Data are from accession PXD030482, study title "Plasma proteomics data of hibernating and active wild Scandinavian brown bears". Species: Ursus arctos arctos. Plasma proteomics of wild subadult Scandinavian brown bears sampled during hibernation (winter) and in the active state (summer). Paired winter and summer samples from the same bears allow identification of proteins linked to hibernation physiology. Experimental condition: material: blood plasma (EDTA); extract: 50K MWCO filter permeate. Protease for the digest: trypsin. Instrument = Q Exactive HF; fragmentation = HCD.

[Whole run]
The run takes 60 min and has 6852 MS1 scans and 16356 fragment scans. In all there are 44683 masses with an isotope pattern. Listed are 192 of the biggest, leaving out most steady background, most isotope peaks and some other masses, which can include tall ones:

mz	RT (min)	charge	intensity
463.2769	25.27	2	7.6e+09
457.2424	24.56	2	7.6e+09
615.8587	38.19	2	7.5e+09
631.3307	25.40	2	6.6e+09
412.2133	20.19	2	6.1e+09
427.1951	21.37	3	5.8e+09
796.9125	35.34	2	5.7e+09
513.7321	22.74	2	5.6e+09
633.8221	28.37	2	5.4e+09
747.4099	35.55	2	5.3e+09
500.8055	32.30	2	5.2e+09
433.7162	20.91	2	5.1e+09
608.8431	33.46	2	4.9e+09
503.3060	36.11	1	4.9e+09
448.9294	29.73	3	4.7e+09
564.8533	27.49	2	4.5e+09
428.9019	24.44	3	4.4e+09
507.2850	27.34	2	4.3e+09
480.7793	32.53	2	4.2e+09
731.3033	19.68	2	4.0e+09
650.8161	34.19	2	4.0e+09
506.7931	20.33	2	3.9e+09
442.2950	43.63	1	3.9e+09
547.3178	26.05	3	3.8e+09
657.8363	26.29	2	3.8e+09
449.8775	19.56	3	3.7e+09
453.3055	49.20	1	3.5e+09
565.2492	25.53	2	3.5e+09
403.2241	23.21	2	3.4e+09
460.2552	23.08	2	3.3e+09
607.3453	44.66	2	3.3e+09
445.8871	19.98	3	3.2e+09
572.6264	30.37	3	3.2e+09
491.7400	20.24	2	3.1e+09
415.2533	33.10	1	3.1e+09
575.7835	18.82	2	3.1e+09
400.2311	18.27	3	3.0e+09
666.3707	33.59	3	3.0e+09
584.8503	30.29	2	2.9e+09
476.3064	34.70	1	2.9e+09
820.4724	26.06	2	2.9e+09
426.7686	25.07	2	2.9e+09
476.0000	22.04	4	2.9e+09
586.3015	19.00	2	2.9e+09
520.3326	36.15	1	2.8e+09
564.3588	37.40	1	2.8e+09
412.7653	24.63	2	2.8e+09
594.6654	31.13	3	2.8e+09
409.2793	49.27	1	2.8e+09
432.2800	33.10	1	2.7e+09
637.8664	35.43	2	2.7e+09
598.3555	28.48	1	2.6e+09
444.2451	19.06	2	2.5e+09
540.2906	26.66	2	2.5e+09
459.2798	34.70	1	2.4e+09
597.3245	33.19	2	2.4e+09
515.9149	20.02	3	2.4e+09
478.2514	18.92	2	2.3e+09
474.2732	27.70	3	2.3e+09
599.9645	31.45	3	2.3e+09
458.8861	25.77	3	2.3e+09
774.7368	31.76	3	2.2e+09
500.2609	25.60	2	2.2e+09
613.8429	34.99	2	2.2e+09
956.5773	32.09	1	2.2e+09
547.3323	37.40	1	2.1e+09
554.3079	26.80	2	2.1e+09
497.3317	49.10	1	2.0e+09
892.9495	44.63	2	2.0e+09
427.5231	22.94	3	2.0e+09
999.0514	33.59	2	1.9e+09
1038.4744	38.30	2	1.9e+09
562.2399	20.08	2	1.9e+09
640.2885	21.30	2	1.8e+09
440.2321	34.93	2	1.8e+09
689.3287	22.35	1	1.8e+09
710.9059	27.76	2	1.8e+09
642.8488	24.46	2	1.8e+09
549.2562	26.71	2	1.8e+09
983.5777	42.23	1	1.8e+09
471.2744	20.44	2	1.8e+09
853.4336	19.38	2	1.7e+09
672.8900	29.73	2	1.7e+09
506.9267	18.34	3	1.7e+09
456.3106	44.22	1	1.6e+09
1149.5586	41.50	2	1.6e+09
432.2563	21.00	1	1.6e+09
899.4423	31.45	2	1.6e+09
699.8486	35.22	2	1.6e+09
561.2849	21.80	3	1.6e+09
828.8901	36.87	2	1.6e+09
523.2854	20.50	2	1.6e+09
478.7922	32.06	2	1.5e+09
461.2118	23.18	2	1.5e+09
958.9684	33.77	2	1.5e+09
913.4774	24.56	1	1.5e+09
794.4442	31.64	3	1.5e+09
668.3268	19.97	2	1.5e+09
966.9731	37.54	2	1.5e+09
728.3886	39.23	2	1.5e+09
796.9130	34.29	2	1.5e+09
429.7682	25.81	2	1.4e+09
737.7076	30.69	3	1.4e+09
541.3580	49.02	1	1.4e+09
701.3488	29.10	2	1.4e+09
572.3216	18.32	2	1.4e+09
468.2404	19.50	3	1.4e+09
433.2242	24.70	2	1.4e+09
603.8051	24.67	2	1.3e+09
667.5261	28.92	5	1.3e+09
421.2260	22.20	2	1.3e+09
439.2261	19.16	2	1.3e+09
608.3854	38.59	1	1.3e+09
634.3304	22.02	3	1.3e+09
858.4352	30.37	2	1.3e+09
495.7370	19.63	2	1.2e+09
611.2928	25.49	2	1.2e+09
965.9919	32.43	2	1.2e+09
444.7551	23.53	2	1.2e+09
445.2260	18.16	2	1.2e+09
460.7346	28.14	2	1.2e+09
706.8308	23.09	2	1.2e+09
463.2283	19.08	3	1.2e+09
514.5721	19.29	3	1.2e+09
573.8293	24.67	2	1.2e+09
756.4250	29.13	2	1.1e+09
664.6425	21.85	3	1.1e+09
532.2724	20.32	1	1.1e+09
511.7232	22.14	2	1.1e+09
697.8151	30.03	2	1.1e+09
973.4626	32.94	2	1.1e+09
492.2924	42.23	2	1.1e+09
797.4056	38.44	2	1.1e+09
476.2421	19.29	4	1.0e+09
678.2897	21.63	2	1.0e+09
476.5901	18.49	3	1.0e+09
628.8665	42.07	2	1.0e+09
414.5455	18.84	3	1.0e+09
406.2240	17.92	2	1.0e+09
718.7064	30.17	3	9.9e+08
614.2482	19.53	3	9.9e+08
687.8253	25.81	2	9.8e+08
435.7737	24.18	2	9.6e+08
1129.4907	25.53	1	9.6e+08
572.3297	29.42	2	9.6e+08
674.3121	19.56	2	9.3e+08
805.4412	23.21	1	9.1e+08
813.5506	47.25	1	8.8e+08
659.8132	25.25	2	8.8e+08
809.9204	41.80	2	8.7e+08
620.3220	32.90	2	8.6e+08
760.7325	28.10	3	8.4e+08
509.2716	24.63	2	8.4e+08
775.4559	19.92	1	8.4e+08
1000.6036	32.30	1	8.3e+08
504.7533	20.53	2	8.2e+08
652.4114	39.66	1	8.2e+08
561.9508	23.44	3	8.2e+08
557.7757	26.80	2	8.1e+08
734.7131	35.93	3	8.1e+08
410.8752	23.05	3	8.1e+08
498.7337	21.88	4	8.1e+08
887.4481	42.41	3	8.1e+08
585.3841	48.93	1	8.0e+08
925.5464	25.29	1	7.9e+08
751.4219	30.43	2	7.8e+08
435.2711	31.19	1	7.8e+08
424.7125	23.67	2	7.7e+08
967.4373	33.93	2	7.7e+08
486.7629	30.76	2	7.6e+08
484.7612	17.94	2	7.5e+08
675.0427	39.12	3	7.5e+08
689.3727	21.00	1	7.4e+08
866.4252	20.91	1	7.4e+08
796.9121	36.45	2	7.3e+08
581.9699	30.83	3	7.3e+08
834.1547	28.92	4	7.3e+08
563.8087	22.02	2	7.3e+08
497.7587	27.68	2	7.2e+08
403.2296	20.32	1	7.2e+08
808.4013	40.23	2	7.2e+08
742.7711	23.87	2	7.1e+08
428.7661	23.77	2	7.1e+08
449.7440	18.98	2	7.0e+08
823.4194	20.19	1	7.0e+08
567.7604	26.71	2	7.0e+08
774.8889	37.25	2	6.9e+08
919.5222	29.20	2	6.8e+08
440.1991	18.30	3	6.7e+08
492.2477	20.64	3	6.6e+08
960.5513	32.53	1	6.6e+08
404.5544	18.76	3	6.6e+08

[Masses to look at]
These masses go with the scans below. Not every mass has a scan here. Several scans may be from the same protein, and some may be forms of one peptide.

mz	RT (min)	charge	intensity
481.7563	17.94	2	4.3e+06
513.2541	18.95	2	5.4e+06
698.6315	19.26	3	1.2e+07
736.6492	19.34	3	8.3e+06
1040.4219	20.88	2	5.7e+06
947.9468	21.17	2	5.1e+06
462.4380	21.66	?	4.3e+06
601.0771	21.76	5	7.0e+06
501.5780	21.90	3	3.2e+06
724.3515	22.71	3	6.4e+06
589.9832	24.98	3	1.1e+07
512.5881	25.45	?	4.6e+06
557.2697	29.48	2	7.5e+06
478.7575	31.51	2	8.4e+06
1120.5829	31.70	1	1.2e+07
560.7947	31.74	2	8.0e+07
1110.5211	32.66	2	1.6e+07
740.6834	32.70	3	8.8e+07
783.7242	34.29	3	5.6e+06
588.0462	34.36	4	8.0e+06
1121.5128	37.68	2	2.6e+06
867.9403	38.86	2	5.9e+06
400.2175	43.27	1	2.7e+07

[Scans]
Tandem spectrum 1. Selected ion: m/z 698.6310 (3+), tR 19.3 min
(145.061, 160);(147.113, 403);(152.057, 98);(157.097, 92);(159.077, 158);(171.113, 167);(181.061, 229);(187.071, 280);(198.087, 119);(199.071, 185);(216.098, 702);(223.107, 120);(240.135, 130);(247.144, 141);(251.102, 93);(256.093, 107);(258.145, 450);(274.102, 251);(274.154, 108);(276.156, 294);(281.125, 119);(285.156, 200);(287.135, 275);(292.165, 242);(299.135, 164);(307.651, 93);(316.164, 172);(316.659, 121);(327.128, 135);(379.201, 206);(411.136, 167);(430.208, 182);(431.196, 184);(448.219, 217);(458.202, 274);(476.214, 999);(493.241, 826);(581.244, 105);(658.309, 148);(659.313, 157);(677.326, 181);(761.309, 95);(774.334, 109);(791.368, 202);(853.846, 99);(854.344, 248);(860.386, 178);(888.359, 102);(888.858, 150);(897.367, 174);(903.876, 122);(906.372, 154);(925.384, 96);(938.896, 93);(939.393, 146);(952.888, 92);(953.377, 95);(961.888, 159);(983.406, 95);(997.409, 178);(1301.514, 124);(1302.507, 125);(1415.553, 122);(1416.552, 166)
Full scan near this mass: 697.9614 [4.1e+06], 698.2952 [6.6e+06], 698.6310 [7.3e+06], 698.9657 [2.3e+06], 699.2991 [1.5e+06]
Identified fragments:
mz,ion
147.113,y1
276.156,y2
983.406,y18++
292.165,b2
379.201,b3
493.241,b4
677.326,b6
791.368,b7
258.145,y2-H2O
274.154,b2-H2O
476.214,b4-NH3
287.135,b5-NH3++
659.313,b6-H2O
256.093,int(SGE-H2O)
274.102,int(SGE)
281.125,int(SNP-H2O)
299.135,int(SNP)
411.136,int(CYSG)
Suggested sequence: KYSNPSNCYSGESQAVCEK
Posterior probability: 80%
From: Alpha-2-macroglobulin (LOC103669158, A0A384CLK6, Ursus maritimus), if the peptide is right

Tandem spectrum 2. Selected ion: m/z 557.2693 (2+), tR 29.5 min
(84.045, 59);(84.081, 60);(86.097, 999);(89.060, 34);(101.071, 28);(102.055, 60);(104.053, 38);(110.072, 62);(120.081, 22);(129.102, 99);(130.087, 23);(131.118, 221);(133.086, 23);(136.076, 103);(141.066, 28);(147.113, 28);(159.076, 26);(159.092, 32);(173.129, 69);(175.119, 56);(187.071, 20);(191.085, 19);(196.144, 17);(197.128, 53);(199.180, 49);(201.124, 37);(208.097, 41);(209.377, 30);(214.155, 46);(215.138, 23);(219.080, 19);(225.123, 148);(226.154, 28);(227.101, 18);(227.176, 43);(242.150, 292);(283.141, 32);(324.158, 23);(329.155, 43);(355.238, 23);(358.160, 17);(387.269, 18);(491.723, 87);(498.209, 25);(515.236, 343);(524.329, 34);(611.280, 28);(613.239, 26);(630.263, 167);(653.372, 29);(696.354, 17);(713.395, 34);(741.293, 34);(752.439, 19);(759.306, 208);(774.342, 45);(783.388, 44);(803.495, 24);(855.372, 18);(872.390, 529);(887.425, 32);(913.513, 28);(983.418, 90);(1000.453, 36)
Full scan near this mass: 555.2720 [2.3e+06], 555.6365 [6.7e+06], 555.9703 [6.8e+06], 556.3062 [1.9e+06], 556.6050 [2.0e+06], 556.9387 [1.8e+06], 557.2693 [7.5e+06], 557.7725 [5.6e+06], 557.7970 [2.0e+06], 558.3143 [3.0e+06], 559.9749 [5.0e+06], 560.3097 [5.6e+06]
Identified fragments:
mz,ion
175.119,y1
329.155,y3
515.236,y4
630.263,y5
759.306,y6
872.390,y7
1000.453,y8
242.150,b2
355.238,b3
498.209,y4-NH3
613.239,y5-NH3
741.293,y6-H2O
983.418,y8-NH3
491.723,y8-H2O++
225.123,b2-NH3
214.155,a2
358.160,int(LED)
84.045,E-H2O immonium
86.097,L/I immonium
101.071,Q immonium
102.055,E immonium
159.092,W immonium
Suggested sequence: IQLEDWN[-17.0265]GR
Posterior probability: 70%
From: Fibrinogen gamma chain (FGG, A0A452RFM3, Ursus americanus), if the peptide is right

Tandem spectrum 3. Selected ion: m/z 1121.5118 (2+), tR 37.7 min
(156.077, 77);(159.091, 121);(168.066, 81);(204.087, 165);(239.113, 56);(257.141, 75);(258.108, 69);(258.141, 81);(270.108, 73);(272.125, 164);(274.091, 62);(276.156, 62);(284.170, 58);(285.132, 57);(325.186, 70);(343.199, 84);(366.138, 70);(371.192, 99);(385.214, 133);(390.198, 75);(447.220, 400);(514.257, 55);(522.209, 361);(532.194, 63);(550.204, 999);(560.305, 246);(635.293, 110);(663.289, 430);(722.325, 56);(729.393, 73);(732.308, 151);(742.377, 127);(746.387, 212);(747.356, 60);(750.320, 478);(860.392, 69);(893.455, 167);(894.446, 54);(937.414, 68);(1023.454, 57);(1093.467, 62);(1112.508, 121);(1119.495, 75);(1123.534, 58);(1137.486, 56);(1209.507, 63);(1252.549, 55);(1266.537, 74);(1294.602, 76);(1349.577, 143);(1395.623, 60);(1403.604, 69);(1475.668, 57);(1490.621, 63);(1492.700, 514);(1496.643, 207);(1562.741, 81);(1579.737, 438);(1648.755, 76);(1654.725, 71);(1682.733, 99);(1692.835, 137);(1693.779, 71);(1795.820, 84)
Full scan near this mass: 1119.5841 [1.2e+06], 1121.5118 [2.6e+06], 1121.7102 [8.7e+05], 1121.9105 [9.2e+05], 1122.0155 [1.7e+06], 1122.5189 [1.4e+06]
Identified fragments:
mz,ion
276.156,y2
390.198,y3
447.220,y4
560.305,y5
746.387,y6
893.455,y7
1123.534,y9
1294.602,y11
1492.700,y13
1579.737,y14
1692.835,y15
550.204,b5
663.289,b6
750.320,b7
1119.495,b11
1349.577,b13
1496.643,b14
1682.733,b15
1795.820,b16
258.141,y2-H2O
1475.668,y13-NH3
532.194,b5-H2O
732.308,b7-H2O
522.209,a5
635.293,a6
722.325,a7
1654.725,a15
1112.508,prec-H2O++
159.091,W immonium
Suggested sequence: EGFGHLSPTGNTEFWLGNEK with a sodium ion in place of a proton (+21.982 Da); the site is not settled
Posterior probability: 90%
From: Fibrinogen gamma chain (FGG, A0A452RFM3, Ursus americanus)

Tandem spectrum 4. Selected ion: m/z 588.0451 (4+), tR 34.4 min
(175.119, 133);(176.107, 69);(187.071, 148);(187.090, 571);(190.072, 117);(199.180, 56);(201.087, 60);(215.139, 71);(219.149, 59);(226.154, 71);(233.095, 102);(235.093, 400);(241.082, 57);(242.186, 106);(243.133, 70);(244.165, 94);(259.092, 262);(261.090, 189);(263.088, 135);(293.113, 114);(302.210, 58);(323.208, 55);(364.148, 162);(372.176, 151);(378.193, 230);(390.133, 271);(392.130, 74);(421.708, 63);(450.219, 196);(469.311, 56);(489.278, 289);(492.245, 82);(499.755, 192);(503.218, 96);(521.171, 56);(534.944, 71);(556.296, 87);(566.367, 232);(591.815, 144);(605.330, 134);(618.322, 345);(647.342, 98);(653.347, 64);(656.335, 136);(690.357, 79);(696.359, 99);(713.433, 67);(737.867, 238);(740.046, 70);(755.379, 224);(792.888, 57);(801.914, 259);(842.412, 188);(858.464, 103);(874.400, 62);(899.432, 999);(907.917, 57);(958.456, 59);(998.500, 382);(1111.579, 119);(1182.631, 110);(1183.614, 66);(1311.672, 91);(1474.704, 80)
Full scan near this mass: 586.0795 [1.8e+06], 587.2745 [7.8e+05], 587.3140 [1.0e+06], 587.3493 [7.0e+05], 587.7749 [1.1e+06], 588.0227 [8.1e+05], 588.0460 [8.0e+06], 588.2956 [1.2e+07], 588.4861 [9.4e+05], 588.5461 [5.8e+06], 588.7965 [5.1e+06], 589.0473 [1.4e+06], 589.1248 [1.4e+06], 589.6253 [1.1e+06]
Identified fragments:
mz,ion
175.119,y1
489.278,y4
618.322,y5
755.379,y6
378.193,y6++
842.412,y7
421.708,y7++
899.432,y8
450.219,y8++
998.500,y9
499.755,y9++
1111.579,y10
556.296,y10++
1182.631,y11
591.815,y11++
1311.672,y12
656.335,y12++
737.867,y13++
492.245,y13+++
801.914,y14++
534.944,y14+++
858.464,y15++
653.347,y17+++
696.359,y18+++
740.046,y19+++
263.088,b2
392.130,b3
521.171,b4
235.093,a2
201.087,int(EA)
215.139,int(EI-CO)
233.095,int(ME-CO)
241.082,int(EE-H2O)
242.186,int(IK)
243.133,int(EI)
259.092,int(EE)
261.090,int(ME)
293.113,int(YE)
364.148,int(YEA)
372.176,int(EEI)
390.133,int(MEE)
503.218,int(MEEI)
Suggested sequence: MMEEIIKYEALVGSHESNIR
Posterior probability: 99%
From: Fibrinogen gamma chain (FGG, A0A452RFM3, Ursus americanus)

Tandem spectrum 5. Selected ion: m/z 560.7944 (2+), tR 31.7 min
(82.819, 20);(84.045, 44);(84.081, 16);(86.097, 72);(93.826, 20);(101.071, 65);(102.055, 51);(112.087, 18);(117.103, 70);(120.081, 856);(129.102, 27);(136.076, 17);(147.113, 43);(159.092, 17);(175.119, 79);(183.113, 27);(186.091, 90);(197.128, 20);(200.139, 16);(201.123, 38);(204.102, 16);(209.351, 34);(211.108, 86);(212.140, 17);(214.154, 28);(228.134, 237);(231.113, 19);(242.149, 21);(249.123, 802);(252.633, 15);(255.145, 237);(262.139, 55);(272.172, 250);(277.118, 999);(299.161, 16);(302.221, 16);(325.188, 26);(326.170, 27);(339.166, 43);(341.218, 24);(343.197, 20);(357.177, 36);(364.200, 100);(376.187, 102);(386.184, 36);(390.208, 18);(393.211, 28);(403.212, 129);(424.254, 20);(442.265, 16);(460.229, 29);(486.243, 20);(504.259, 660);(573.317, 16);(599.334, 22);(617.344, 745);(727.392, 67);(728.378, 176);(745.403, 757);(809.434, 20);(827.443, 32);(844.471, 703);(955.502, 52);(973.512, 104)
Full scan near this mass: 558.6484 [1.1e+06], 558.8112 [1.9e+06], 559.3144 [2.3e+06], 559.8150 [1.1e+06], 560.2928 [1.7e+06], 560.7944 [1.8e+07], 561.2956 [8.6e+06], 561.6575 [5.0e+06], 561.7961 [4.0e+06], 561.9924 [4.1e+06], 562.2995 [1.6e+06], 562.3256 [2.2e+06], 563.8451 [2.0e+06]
Identified fragments:
mz,ion
175.119,y1
272.172,y2
403.212,y3
504.259,y4
252.633,y4++
617.344,y5
745.403,y6
844.471,y7
973.512,y8
277.118,b2
376.187,b3
255.145,y2-NH3
386.184,y3-NH3
599.334,y5-H2O
727.392,y6-H2O
728.378,y6-NH3
364.200,y6-H2O++
827.443,y7-NH3
955.502,y8-H2O
249.123,a2
200.139,int(VQ-CO)
214.154,int(QI-CO)
228.134,int(VQ)
242.149,int(QI)
325.188,int(QIT-H2O)
339.166,int(EVQ-H2O)
341.218,int(VQI)
343.197,int(QIT)
357.177,int(EVQ)
442.265,int(VQIT)
84.045,E-H2O immonium
86.097,L/I immonium
101.071,Q immonium
102.055,E immonium
112.087,R-NH3 immonium
120.081,F immonium
Suggested sequence: FEVQITMPR
Posterior probability: 99%
From: Alpha-2-macroglobulin (LOC103669158, A0A384CLK6, Ursus maritimus)

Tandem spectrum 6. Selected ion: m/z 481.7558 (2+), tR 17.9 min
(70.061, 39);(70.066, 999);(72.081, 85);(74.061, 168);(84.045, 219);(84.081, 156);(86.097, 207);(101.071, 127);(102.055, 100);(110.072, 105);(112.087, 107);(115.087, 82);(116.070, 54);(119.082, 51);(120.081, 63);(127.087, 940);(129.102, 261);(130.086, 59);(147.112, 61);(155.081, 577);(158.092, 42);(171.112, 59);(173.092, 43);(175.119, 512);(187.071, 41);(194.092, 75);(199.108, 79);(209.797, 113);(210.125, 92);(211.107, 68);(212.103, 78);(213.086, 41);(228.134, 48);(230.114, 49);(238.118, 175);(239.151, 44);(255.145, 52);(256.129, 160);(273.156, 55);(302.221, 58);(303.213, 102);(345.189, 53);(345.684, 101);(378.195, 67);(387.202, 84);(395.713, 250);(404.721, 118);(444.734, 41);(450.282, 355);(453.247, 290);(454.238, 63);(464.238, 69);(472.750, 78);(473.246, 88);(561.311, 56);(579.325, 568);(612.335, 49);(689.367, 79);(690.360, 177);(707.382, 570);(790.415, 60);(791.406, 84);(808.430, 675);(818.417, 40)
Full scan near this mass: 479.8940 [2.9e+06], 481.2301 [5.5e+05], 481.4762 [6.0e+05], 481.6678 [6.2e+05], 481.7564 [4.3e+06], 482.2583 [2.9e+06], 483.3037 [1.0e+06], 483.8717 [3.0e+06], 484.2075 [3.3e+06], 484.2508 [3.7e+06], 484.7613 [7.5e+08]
Identified fragments:
mz,ion
175.119,y1
303.213,y2
450.282,y3
579.325,y4
707.382,y5
808.430,y6
404.721,y6++
453.247,y7++
155.081,b2
256.129,b3
158.092,y1-NH3
561.311,y4-H2O
689.367,y5-H2O
690.360,y5-NH3
345.189,y5-H2O++
345.684,y5-NH3++
790.415,y6-H2O
791.406,y6-NH3
395.713,y6-H2O++
444.734,y7-NH3++
238.118,b3-H2O
127.087,a2
228.134,a3
472.750,prec-H2O++
473.246,prec-NH3++
171.112,int(PT-CO)
199.108,int(PT)
212.103,int(TQ-H2O)
230.114,int(TQ)
70.066,P immonium
74.061,T immonium
84.045,E-H2O immonium
84.081,K-NH3 immonium
101.071,Q immonium
102.055,E immonium
112.087,R-NH3 immonium
120.081,F immonium
Suggested sequence: GPTQEFKR
Posterior probability: 99%
From: Alpha-2-macroglobulin (LOC103669158, A0A384CLK6, Ursus maritimus)

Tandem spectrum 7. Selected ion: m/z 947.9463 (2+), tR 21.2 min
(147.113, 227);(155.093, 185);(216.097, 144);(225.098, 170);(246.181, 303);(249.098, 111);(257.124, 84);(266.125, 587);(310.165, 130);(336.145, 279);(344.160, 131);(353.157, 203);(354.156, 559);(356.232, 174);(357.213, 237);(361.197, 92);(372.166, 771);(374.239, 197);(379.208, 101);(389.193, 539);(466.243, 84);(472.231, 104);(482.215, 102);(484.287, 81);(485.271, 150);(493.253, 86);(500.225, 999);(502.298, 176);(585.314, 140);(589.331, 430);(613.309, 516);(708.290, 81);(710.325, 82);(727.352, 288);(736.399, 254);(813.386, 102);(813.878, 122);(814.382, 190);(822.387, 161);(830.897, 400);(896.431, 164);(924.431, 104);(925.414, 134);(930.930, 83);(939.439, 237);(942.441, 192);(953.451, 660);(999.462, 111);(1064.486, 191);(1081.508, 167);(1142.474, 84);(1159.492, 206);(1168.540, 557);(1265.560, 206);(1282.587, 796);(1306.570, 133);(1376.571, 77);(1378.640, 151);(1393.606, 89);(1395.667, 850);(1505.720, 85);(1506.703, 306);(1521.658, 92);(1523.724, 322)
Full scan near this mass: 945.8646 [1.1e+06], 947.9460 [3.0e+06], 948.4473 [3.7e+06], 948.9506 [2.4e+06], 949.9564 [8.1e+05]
Identified fragments:
mz,ion
147.113,y1
246.181,y2
374.239,y3
502.298,y4
589.331,y5
736.399,y6
896.431,y7
953.451,y8
1081.508,y9
1168.540,y10
1282.587,y11
1395.667,y12
1523.724,y13
830.897,y14++
372.166,b3
500.225,b4
613.309,b5
727.352,b6
814.382,b7
942.441,b8
999.462,b9
1159.492,b10
1306.570,b11
1393.606,b12
1521.658,b13
356.232,y3-H2O
357.213,y3-NH3
484.287,y4-H2O
485.271,y4-NH3
1064.486,y9-NH3
1265.560,y11-NH3
1378.640,y12-NH3
1505.720,y13-H2O
1506.703,y13-NH3
822.387,y14-NH3++
354.156,b3-H2O
482.215,b4-H2O
710.325,b6-NH3
924.431,b8-H2O
925.414,b8-NH3
1142.474,b10-NH3
1376.571,b12-NH3
472.231,a4
585.314,a5
939.439,prec-NH3++
216.097,int(SQ)
225.098,int(SH)
257.124,int(QQ)
266.125,int(HQ)
353.157,int(SHQ)
379.208,int(HQL)
466.243,int(SHQL)
493.253,int(HQLN)
Suggested sequence: FSHQLNSQGC[+57.0215]FSQQVK
Posterior probability: 99%
From: Alpha-2-macroglobulin (LOC103669158, A0A384CLK6, Ursus maritimus)

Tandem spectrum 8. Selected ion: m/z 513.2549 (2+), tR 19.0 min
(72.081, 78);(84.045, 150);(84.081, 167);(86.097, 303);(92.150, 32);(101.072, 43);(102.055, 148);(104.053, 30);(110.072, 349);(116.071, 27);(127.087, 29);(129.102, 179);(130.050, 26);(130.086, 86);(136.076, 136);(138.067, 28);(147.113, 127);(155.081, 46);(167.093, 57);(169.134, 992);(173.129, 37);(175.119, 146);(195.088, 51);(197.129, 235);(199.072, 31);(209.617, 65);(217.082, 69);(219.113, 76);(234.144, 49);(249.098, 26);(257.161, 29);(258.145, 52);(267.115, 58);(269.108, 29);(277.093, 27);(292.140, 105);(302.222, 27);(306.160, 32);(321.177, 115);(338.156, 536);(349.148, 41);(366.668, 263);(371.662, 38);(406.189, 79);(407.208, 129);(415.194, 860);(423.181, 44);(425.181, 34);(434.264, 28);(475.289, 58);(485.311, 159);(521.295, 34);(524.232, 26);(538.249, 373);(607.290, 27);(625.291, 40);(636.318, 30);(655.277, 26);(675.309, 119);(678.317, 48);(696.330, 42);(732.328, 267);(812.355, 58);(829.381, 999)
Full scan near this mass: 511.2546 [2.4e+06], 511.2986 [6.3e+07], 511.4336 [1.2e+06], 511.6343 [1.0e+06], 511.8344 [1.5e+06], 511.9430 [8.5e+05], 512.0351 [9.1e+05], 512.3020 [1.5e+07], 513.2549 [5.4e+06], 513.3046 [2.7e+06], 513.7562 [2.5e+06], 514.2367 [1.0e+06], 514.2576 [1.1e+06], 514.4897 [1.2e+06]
Identified fragments:
mz,ion
175.119,y1
306.160,y2
407.208,y3
538.249,y4
675.309,y5
338.156,y5++
732.328,y6
366.668,y6++
829.381,y7
415.194,y7++
197.129,b2
812.355,y7-NH3
406.189,y7-H2O++
169.134,a2
127.087,int(PG-CO)
155.081,int(PG)
167.093,int(GH-CO)
195.088,int(GH)
269.108,int(HM)
292.140,int(PGH)
423.181,int(PGHM)
524.232,int(PGHMT)
72.081,V immonium
104.053,M immonium
110.072,H immonium
Suggested sequence: PVPGHMTMR
Posterior probability: 99%
From: Alpha-2-macroglobulin (LOC103669158, A0A384CLK6, Ursus maritimus)

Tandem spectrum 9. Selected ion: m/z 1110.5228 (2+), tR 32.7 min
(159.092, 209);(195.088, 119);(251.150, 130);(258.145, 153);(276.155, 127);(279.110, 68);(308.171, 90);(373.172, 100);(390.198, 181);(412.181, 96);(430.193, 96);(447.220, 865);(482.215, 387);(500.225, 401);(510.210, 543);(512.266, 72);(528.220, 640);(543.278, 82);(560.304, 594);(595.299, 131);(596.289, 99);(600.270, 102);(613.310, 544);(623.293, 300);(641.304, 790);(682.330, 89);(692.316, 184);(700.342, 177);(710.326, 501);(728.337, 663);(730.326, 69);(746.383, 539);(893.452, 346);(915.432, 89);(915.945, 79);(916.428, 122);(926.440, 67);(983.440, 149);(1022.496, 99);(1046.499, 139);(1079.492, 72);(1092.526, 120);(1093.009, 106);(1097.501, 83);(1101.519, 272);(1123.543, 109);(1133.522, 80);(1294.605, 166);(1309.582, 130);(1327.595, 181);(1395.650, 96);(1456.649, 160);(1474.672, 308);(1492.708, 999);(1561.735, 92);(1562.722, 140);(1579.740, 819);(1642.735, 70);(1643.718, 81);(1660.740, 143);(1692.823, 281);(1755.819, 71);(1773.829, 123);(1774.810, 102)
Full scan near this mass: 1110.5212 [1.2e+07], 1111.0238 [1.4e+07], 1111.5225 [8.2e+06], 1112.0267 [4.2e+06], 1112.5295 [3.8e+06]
Against scan 3, this peptide measures about 21.98 Da lighter. Recurring here: that scan's y5, y6, y7, y9, y11, y13, y14 and y15. Moved by the same mass: that scan's b5 to 528.220, b6 to 641.304, b7 to 728.337, b11 to 1097.501, b13 to 1327.595.
Identified fragments:
mz,ion
276.155,y2
390.198,y3
447.220,y4
560.304,y5
746.383,y6
893.452,y7
1022.496,y8
1123.543,y9
1294.605,y11
1395.650,y12
1492.708,y13
1579.740,y14
1692.823,y15
528.220,b5
641.304,b6
728.337,b7
926.440,b9
1097.501,b11
1327.595,b13
1474.672,b14
1660.740,b15
1773.829,b16
258.145,y2-H2O
373.172,y3-NH3
430.193,y4-NH3
543.278,y5-NH3
1561.735,y14-H2O
1562.722,y14-NH3
510.210,b5-H2O
623.293,b6-H2O
710.326,b7-H2O
1079.492,b11-H2O
1309.582,b13-H2O
1456.649,b14-H2O
1642.735,b15-H2O
1643.718,b15-NH3
1755.819,b16-H2O
500.225,a5
613.310,a6
700.342,a7
1101.519,prec-H2O++
195.088,int(GH)
251.150,int(HL)
308.171,int(GHL)
159.092,W immonium
Suggested sequence: EGFGHLSPTGNTEFWLGNEK
Posterior probability: 99%
From: Fibrinogen gamma chain (FGG, A0A452RFM3, Ursus americanus)

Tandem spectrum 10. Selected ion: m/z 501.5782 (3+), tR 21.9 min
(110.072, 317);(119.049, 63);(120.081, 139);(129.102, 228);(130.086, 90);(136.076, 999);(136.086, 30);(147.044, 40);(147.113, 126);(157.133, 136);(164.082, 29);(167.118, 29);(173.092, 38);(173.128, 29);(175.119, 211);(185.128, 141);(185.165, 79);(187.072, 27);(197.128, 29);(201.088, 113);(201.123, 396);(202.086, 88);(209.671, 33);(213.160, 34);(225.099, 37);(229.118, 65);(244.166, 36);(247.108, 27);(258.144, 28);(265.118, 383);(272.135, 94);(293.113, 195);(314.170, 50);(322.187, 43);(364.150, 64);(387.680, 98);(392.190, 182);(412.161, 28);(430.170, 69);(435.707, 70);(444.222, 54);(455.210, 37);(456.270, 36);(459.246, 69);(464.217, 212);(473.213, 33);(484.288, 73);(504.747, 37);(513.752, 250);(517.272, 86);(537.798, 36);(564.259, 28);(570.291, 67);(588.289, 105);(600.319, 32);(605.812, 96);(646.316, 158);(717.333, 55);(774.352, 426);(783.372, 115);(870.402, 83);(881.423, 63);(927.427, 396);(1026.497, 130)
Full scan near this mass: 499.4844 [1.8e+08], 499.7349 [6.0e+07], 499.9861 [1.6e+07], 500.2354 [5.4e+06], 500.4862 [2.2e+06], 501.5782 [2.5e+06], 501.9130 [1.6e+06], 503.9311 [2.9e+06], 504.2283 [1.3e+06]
Identified fragments:
mz,ion
175.119,y1
517.272,y4
646.316,y5
783.372,y6
392.190,y6++
870.402,y7
435.707,y7++
927.427,y8
464.217,y8++
1026.497,y9
513.752,y9++
570.291,y10++
605.812,y11++
293.113,b2
364.150,b3
455.210,y8-H2O++
504.747,y9-H2O++
265.118,a2
157.133,int(AL-CO)
173.092,int(EA-CO)
185.128,int(AL)
185.165,int(LV-CO)
201.088,int(EA)
213.160,int(LV)
225.099,int(SH)
314.170,int(EAL)
110.072,H immonium
136.076,Y immonium
Suggested sequence: YEALVGSHES[+27.9949]NIR
Posterior probability: 85%
From: Fibrinogen gamma chain (FGG, A0A452RFM3, Ursus americanus)

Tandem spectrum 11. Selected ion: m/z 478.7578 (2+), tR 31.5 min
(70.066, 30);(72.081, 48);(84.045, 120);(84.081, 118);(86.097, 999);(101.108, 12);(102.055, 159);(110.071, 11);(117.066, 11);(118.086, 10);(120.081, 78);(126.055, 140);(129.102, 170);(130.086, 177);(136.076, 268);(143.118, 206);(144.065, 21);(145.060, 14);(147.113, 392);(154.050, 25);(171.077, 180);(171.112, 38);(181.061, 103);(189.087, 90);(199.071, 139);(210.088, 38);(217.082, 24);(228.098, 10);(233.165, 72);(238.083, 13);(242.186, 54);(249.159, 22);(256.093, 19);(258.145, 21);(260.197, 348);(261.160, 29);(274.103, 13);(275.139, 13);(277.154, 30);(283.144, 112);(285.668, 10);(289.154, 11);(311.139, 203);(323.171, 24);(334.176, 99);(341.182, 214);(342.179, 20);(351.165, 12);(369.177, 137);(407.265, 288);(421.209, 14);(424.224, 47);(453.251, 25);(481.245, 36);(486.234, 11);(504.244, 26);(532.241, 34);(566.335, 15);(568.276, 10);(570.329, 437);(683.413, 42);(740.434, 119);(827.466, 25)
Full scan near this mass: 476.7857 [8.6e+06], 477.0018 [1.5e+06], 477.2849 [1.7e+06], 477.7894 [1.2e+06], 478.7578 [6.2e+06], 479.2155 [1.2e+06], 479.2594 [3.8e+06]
Identified fragments:
mz,ion
147.113,y1
260.197,y2
407.265,y3
570.329,y4
285.668,y4++
683.413,y5
740.434,y6
827.466,y7
217.082,b2
274.103,b3
129.102,y1-H2O
130.086,y1-NH3
242.186,y2-H2O
277.154,y4-NH3++
199.071,b2-H2O
256.093,b3-H2O
369.177,b4-H2O
532.241,b5-H2O
102.055,a1
189.087,a2
117.066,int(SG-CO)
143.118,int(GL-CO)
145.060,int(SG)
171.112,int(GL)
233.165,int(FL-CO)
258.145,int(SGL)
261.160,int(FL)
283.144,int(YF-CO)
311.139,int(YF)
334.176,int(GLY)
421.209,int(SGLY)
424.224,int(LYF)
481.245,int(GLYF)
84.045,E-H2O immonium
84.081,K-NH3 immonium
86.097,L/I immonium
101.108,K immonium
120.081,F immonium
136.076,Y immonium
Suggested sequence: ESGLYFLK
Posterior probability: 99%
From: Fibrinogen gamma chain (FGG, A0A452RFM3, Ursus americanus)

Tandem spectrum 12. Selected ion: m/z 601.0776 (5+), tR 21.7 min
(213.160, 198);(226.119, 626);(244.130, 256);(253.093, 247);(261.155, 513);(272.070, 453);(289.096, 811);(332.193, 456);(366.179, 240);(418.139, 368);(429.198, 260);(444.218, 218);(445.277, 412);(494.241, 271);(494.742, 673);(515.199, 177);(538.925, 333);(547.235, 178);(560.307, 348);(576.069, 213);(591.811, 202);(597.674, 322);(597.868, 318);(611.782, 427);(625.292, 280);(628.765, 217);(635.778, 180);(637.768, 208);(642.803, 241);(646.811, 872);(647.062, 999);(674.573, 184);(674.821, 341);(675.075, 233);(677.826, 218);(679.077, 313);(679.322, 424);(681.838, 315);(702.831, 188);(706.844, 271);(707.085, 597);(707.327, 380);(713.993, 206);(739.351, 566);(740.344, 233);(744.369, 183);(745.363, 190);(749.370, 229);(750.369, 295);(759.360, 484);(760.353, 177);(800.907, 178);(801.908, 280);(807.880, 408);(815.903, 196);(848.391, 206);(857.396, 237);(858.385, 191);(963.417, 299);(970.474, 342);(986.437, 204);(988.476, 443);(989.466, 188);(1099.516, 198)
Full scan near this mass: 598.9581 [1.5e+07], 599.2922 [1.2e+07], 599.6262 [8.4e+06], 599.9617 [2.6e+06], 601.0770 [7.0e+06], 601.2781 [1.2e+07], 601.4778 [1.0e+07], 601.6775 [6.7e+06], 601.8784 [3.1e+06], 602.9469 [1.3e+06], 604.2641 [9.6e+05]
Identified fragments:
mz,ion
261.155,y2
332.193,y3
445.277,y4
560.307,y5
848.391,y7
963.417,y8
625.292,y11++
681.838,y12++
739.351,y13++
807.880,y14++
538.925,y14+++
289.096,b2
418.139,b3
637.768,b10++
547.235,b13+++
244.130,y2-NH3
272.070,b2-NH3
628.765,b10-H2O++
597.674,prec-NH3^5
366.179,int(IHD)
Suggested sequence: C[+57.0215]QEPC[+57.0215]RDTVQIHDITGKDC[+57.0215]QDIANK
Posterior probability: 99%
From: Fibrinogen gamma chain (FGG, A0A452RFM3, Ursus americanus)

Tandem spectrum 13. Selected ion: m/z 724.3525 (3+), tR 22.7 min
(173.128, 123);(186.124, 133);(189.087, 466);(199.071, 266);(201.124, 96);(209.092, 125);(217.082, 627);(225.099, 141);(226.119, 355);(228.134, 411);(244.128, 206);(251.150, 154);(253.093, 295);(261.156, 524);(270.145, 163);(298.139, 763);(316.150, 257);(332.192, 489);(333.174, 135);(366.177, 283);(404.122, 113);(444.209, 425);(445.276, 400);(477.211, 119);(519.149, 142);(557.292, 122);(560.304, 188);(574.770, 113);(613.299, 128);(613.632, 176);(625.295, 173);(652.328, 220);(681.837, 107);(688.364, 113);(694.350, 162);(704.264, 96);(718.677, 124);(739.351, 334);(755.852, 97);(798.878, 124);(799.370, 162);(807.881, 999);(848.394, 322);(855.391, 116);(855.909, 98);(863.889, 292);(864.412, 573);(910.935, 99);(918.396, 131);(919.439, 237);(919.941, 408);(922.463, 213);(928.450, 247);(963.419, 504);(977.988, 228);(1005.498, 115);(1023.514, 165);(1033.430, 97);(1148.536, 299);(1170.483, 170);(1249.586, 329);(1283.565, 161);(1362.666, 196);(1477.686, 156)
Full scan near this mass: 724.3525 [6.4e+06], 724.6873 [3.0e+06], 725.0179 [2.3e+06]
Compared with scan 12, the neutral mass is about 830.32 Da lighter. Recurring here: scan 12's y4, y5, y7, y8, y11++, y12++, y13++ and y14++.
Identified fragments:
mz,ion
261.156,y2
332.192,y3
445.276,y4
560.304,y5
688.364,y6
848.394,y7
963.419,y8
1148.536,y10
574.770,y10++
1249.586,y11
625.295,y11++
1362.666,y12
681.837,y12++
1477.686,y13
739.351,y13++
807.881,y14++
928.450,y16++
977.988,y17++
652.328,y17+++
217.082,b2
316.150,b3
444.209,b4
557.292,b5
694.350,b6
922.463,b8
1023.514,b9
863.889,b15++
244.128,y2-NH3
798.878,y14-H2O++
799.370,y14-NH3++
855.909,y15-NH3++
919.439,y16-H2O++
919.941,y16-NH3++
199.071,b2-H2O
298.139,b3-H2O
1005.498,b9-H2O
189.087,a2
718.677,prec-NH3+++
173.128,int(TV-CO)
186.124,int(GK)
201.124,int(TV)
225.099,int(HD-CO)
228.134,int(VQ)
251.150,int(IH)
253.093,int(HD)
366.177,int(IHD)
404.122,int(DC[+57.0215]Q)
519.149,int(DC[+57.0215]QD)
Suggested sequence: DTVQIHDITGKDC[+57.0215]QDIANK
Posterior probability: 99%
From: Fibrinogen gamma chain (FGG, A0A452RFM3, Ursus americanus)

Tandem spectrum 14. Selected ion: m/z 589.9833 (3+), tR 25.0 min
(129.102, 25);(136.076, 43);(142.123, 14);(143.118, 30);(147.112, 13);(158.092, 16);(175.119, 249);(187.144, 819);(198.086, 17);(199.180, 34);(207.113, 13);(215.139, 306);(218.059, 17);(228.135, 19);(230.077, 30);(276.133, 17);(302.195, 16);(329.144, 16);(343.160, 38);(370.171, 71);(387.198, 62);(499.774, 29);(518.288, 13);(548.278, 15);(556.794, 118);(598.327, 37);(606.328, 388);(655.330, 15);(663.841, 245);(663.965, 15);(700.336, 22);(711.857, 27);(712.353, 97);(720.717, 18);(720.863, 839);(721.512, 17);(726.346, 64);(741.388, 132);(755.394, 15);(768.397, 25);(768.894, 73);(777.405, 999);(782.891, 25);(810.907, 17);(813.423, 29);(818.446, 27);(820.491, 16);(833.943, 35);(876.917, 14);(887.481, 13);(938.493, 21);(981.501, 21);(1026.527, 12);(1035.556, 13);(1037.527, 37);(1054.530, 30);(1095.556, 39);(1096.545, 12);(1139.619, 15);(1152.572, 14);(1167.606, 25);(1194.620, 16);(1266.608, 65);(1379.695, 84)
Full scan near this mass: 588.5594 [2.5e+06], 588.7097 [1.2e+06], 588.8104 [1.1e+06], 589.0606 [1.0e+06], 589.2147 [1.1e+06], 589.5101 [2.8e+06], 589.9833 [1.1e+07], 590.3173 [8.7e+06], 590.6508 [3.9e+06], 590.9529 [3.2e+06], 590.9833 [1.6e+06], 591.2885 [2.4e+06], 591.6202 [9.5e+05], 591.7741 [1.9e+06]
Identified fragments:
mz,ion
175.119,y1
387.198,y3
741.388,y7
499.774,y9++
556.794,y10++
663.841,y12++
720.863,y13++
777.405,y14++
833.943,y15++
215.139,b2
606.328,b11++
158.092,y1-NH3
370.171,y3-NH3
1095.556,y10-NH3
548.278,y10-NH3++
655.330,y12-NH3++
711.857,y13-H2O++
712.353,y13-NH3++
768.397,y14-H2O++
768.894,y14-NH3++
1194.620,b11-NH3
187.144,a2
228.135,int(IN)
230.077,int(ND)
329.144,int(NDV)
343.160,int(IND)
Suggested sequence: TLINDVNTRPSGIPDR
Posterior probability: 75%

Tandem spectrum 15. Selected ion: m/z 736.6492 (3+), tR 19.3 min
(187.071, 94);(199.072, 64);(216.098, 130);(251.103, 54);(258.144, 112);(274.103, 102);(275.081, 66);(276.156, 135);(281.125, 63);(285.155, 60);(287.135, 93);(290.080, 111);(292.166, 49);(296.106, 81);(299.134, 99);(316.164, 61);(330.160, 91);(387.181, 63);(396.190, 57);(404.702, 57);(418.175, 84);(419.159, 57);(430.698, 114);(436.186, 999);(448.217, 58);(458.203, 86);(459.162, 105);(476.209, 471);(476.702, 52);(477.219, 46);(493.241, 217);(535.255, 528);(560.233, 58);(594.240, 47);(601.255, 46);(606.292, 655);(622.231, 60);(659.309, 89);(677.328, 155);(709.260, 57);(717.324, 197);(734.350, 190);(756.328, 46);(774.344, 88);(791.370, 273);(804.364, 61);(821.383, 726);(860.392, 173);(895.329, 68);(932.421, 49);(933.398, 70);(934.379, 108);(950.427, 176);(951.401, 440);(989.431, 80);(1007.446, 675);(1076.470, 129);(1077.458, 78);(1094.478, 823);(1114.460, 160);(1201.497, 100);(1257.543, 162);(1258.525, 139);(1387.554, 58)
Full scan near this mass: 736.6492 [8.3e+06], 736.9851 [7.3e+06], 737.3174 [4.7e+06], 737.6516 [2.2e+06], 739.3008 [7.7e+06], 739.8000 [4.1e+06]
Identified fragments:
mz,ion
276.156,y2
436.186,y3
535.255,y4
606.292,y5
734.350,y6
821.383,y7
950.427,y8
1007.446,y9
1094.478,y10
1257.543,y11
292.166,b2
493.241,b4
677.328,b6
791.370,b7
396.190,b7++
951.401,b8
1114.460,b9
1201.497,b10
601.255,b10++
1258.525,b11
1387.554,b12
258.144,y2-H2O
418.175,y3-H2O
419.159,y3-NH3
717.324,y6-NH3
804.364,y7-NH3
932.421,y8-H2O
989.431,y9-H2O
1076.470,y10-H2O
1077.458,y10-NH3
287.135,b5-NH3++
659.309,b6-H2O
330.160,b6-H2O++
774.344,b7-NH3
387.181,b7-H2O++
933.398,b8-H2O
934.379,b8-NH3
187.071,int(GE)
216.098,int(SQ)
251.103,int(YS)
274.103,int(SGE)
275.081,int(NC[+57.0215])
281.125,int(SNP-H2O)
290.080,int(C[+57.0215]E)
299.134,int(SNP)
622.231,int(PSNC[+57.0215]Y)
709.260,int(PSNC[+57.0215]YS)
Suggested sequence: KYSNPSNC[+57.0215]YSGESQAVC[+57.0215]EK
Posterior probability: 99%
From: Alpha-2-macroglobulin (LOC103669158, A0A384CLK6, Ursus maritimus)

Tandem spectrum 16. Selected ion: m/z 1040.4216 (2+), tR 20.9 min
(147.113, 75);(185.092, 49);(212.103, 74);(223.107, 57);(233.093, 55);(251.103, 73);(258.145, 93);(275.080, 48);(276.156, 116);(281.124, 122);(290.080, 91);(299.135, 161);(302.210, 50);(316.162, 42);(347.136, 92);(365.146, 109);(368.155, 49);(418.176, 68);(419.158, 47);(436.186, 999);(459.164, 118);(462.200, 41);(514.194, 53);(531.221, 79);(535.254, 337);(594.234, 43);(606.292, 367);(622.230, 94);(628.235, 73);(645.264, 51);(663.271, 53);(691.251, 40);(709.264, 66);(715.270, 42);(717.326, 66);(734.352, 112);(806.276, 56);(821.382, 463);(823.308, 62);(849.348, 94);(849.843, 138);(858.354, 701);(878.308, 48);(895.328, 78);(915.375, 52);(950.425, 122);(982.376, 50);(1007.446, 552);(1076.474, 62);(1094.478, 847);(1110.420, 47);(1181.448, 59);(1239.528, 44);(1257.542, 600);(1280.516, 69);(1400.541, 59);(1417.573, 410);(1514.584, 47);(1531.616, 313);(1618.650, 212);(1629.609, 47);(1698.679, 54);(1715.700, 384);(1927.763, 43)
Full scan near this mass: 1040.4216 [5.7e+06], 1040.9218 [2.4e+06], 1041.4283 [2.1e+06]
Relative to scan 15, the neutral mass is about 128.10 Da lighter. Shared peaks include scan 15's y4, y5, y6, y7, y8, y9, y10 and y11. Shifted by that mass: that scan's b4 to 365.146 (b3 here), b7 to 663.271 (b6 here), b8 to 823.308 (b7 here).
Identified fragments:
mz,ion
147.113,y1
276.156,y2
436.186,y3
535.254,y4
606.292,y5
734.352,y6
821.382,y7
950.425,y8
1007.446,y9
1094.478,y10
1257.542,y11
1417.573,y12
1531.616,y13
1618.650,y14
1715.700,y15
858.354,y15++
915.375,y16++
251.103,b2
365.146,b3
462.200,b4
663.271,b6
823.308,b7
258.145,y2-H2O
418.176,y3-H2O
419.158,y3-NH3
717.326,y6-NH3
1076.474,y10-H2O
1239.528,y11-H2O
1400.541,y12-NH3
1514.584,y13-NH3
1698.679,y15-NH3
849.348,y15-H2O++
849.843,y15-NH3++
233.093,b2-H2O
347.136,b3-H2O
531.221,b5-H2O
645.264,b6-H2O
806.276,b7-NH3
223.107,a2
185.092,int(PS)
212.103,int(NP)
275.080,int(NC[+57.0215])
281.124,int(SNP-H2O)
290.080,int(C[+57.0215]E)
299.135,int(SNP)
459.164,int(PSNC[+57.0215])
622.230,int(PSNC[+57.0215]Y)
709.264,int(PSNC[+57.0215]YS)
Suggested sequence: YSNPSNC[+57.0215]YSGESQAVC[+57.0215]EK
Posterior probability: 99%
From: Alpha-2-macroglobulin (LOC103669158, A0A384CLK6, Ursus maritimus)

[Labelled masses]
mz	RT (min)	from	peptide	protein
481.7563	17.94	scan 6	GPTQEFKR	Alpha-2-macroglobulin (A0A384CLK6)
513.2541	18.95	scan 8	PVPGHMTMR	Alpha-2-macroglobulin (A0A384CLK6)
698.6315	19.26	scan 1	KYSNPSNCYSGESQAVCEK (uncertain)	Alpha-2-macroglobulin (A0A384CLK6), if the peptide is right
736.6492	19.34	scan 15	KYSNPSNC[+57.0215]YSGESQAVC[+57.0215]EK	Alpha-2-macroglobulin (A0A384CLK6)
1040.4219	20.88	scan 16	YSNPSNC[+57.0215]YSGESQAVC[+57.0215]EK	Alpha-2-macroglobulin (A0A384CLK6)
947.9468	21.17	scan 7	FSHQLNSQGC[+57.0215]FSQQVK	Alpha-2-macroglobulin (A0A384CLK6)
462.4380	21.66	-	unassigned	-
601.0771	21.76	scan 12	C[+57.0215]QEPC[+57.0215]RDTVQIHDITGKDC[+57.0215]QDIANK	FGG
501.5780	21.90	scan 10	YEALVGSHES[+27.9949]NIR	FGG
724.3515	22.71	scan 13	DTVQIHDITGKDC[+57.0215]QDIANK	FGG
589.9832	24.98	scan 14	TLINDVNTRPSGIPDR (uncertain)	-
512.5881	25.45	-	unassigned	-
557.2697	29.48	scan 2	IQLEDWN[-17.0265]GR (uncertain)	FGG, if the peptide is right
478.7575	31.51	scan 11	ESGLYFLK	FGG
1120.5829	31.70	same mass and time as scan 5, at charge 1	FEVQITMPR	Alpha-2-macroglobulin (A0A384CLK6)
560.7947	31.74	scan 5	FEVQITMPR	Alpha-2-macroglobulin (A0A384CLK6)
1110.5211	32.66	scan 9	EGFGHLSPTGNTEFWLGNEK	FGG
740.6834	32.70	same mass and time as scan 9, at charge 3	EGFGHLSPTGNTEFWLGNEK	FGG
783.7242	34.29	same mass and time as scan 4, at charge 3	MMEEIIKYEALVGSHESNIR	FGG
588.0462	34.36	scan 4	MMEEIIKYEALVGSHESNIR	FGG
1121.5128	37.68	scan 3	EGFGHLSPTGNTEFWLGNEK plus a sodium ion in place of a proton (+21.982 Da), site not determined	FGG
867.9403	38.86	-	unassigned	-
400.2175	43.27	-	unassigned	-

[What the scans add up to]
- Scans 3, 4, 9, 10, 11, 12 and 13: 6 peptides of Fibrinogen gamma chain (FGG, A0A452RFM3, Ursus americanus). These scans cover residues 115-134, 161-185, 189-196 and 239-258 of its 437 residues. Scan 2 may belong here too.
- Scans 5, 6, 7, 8, 15 and 16: 6 peptides of Alpha-2-macroglobulin (LOC103669158, A0A384CLK6, Ursus maritimus). These scans cover residues 134-141, 254-262, 284-292 and 296-330 of its 1500 residues. Scan 1 may belong here too.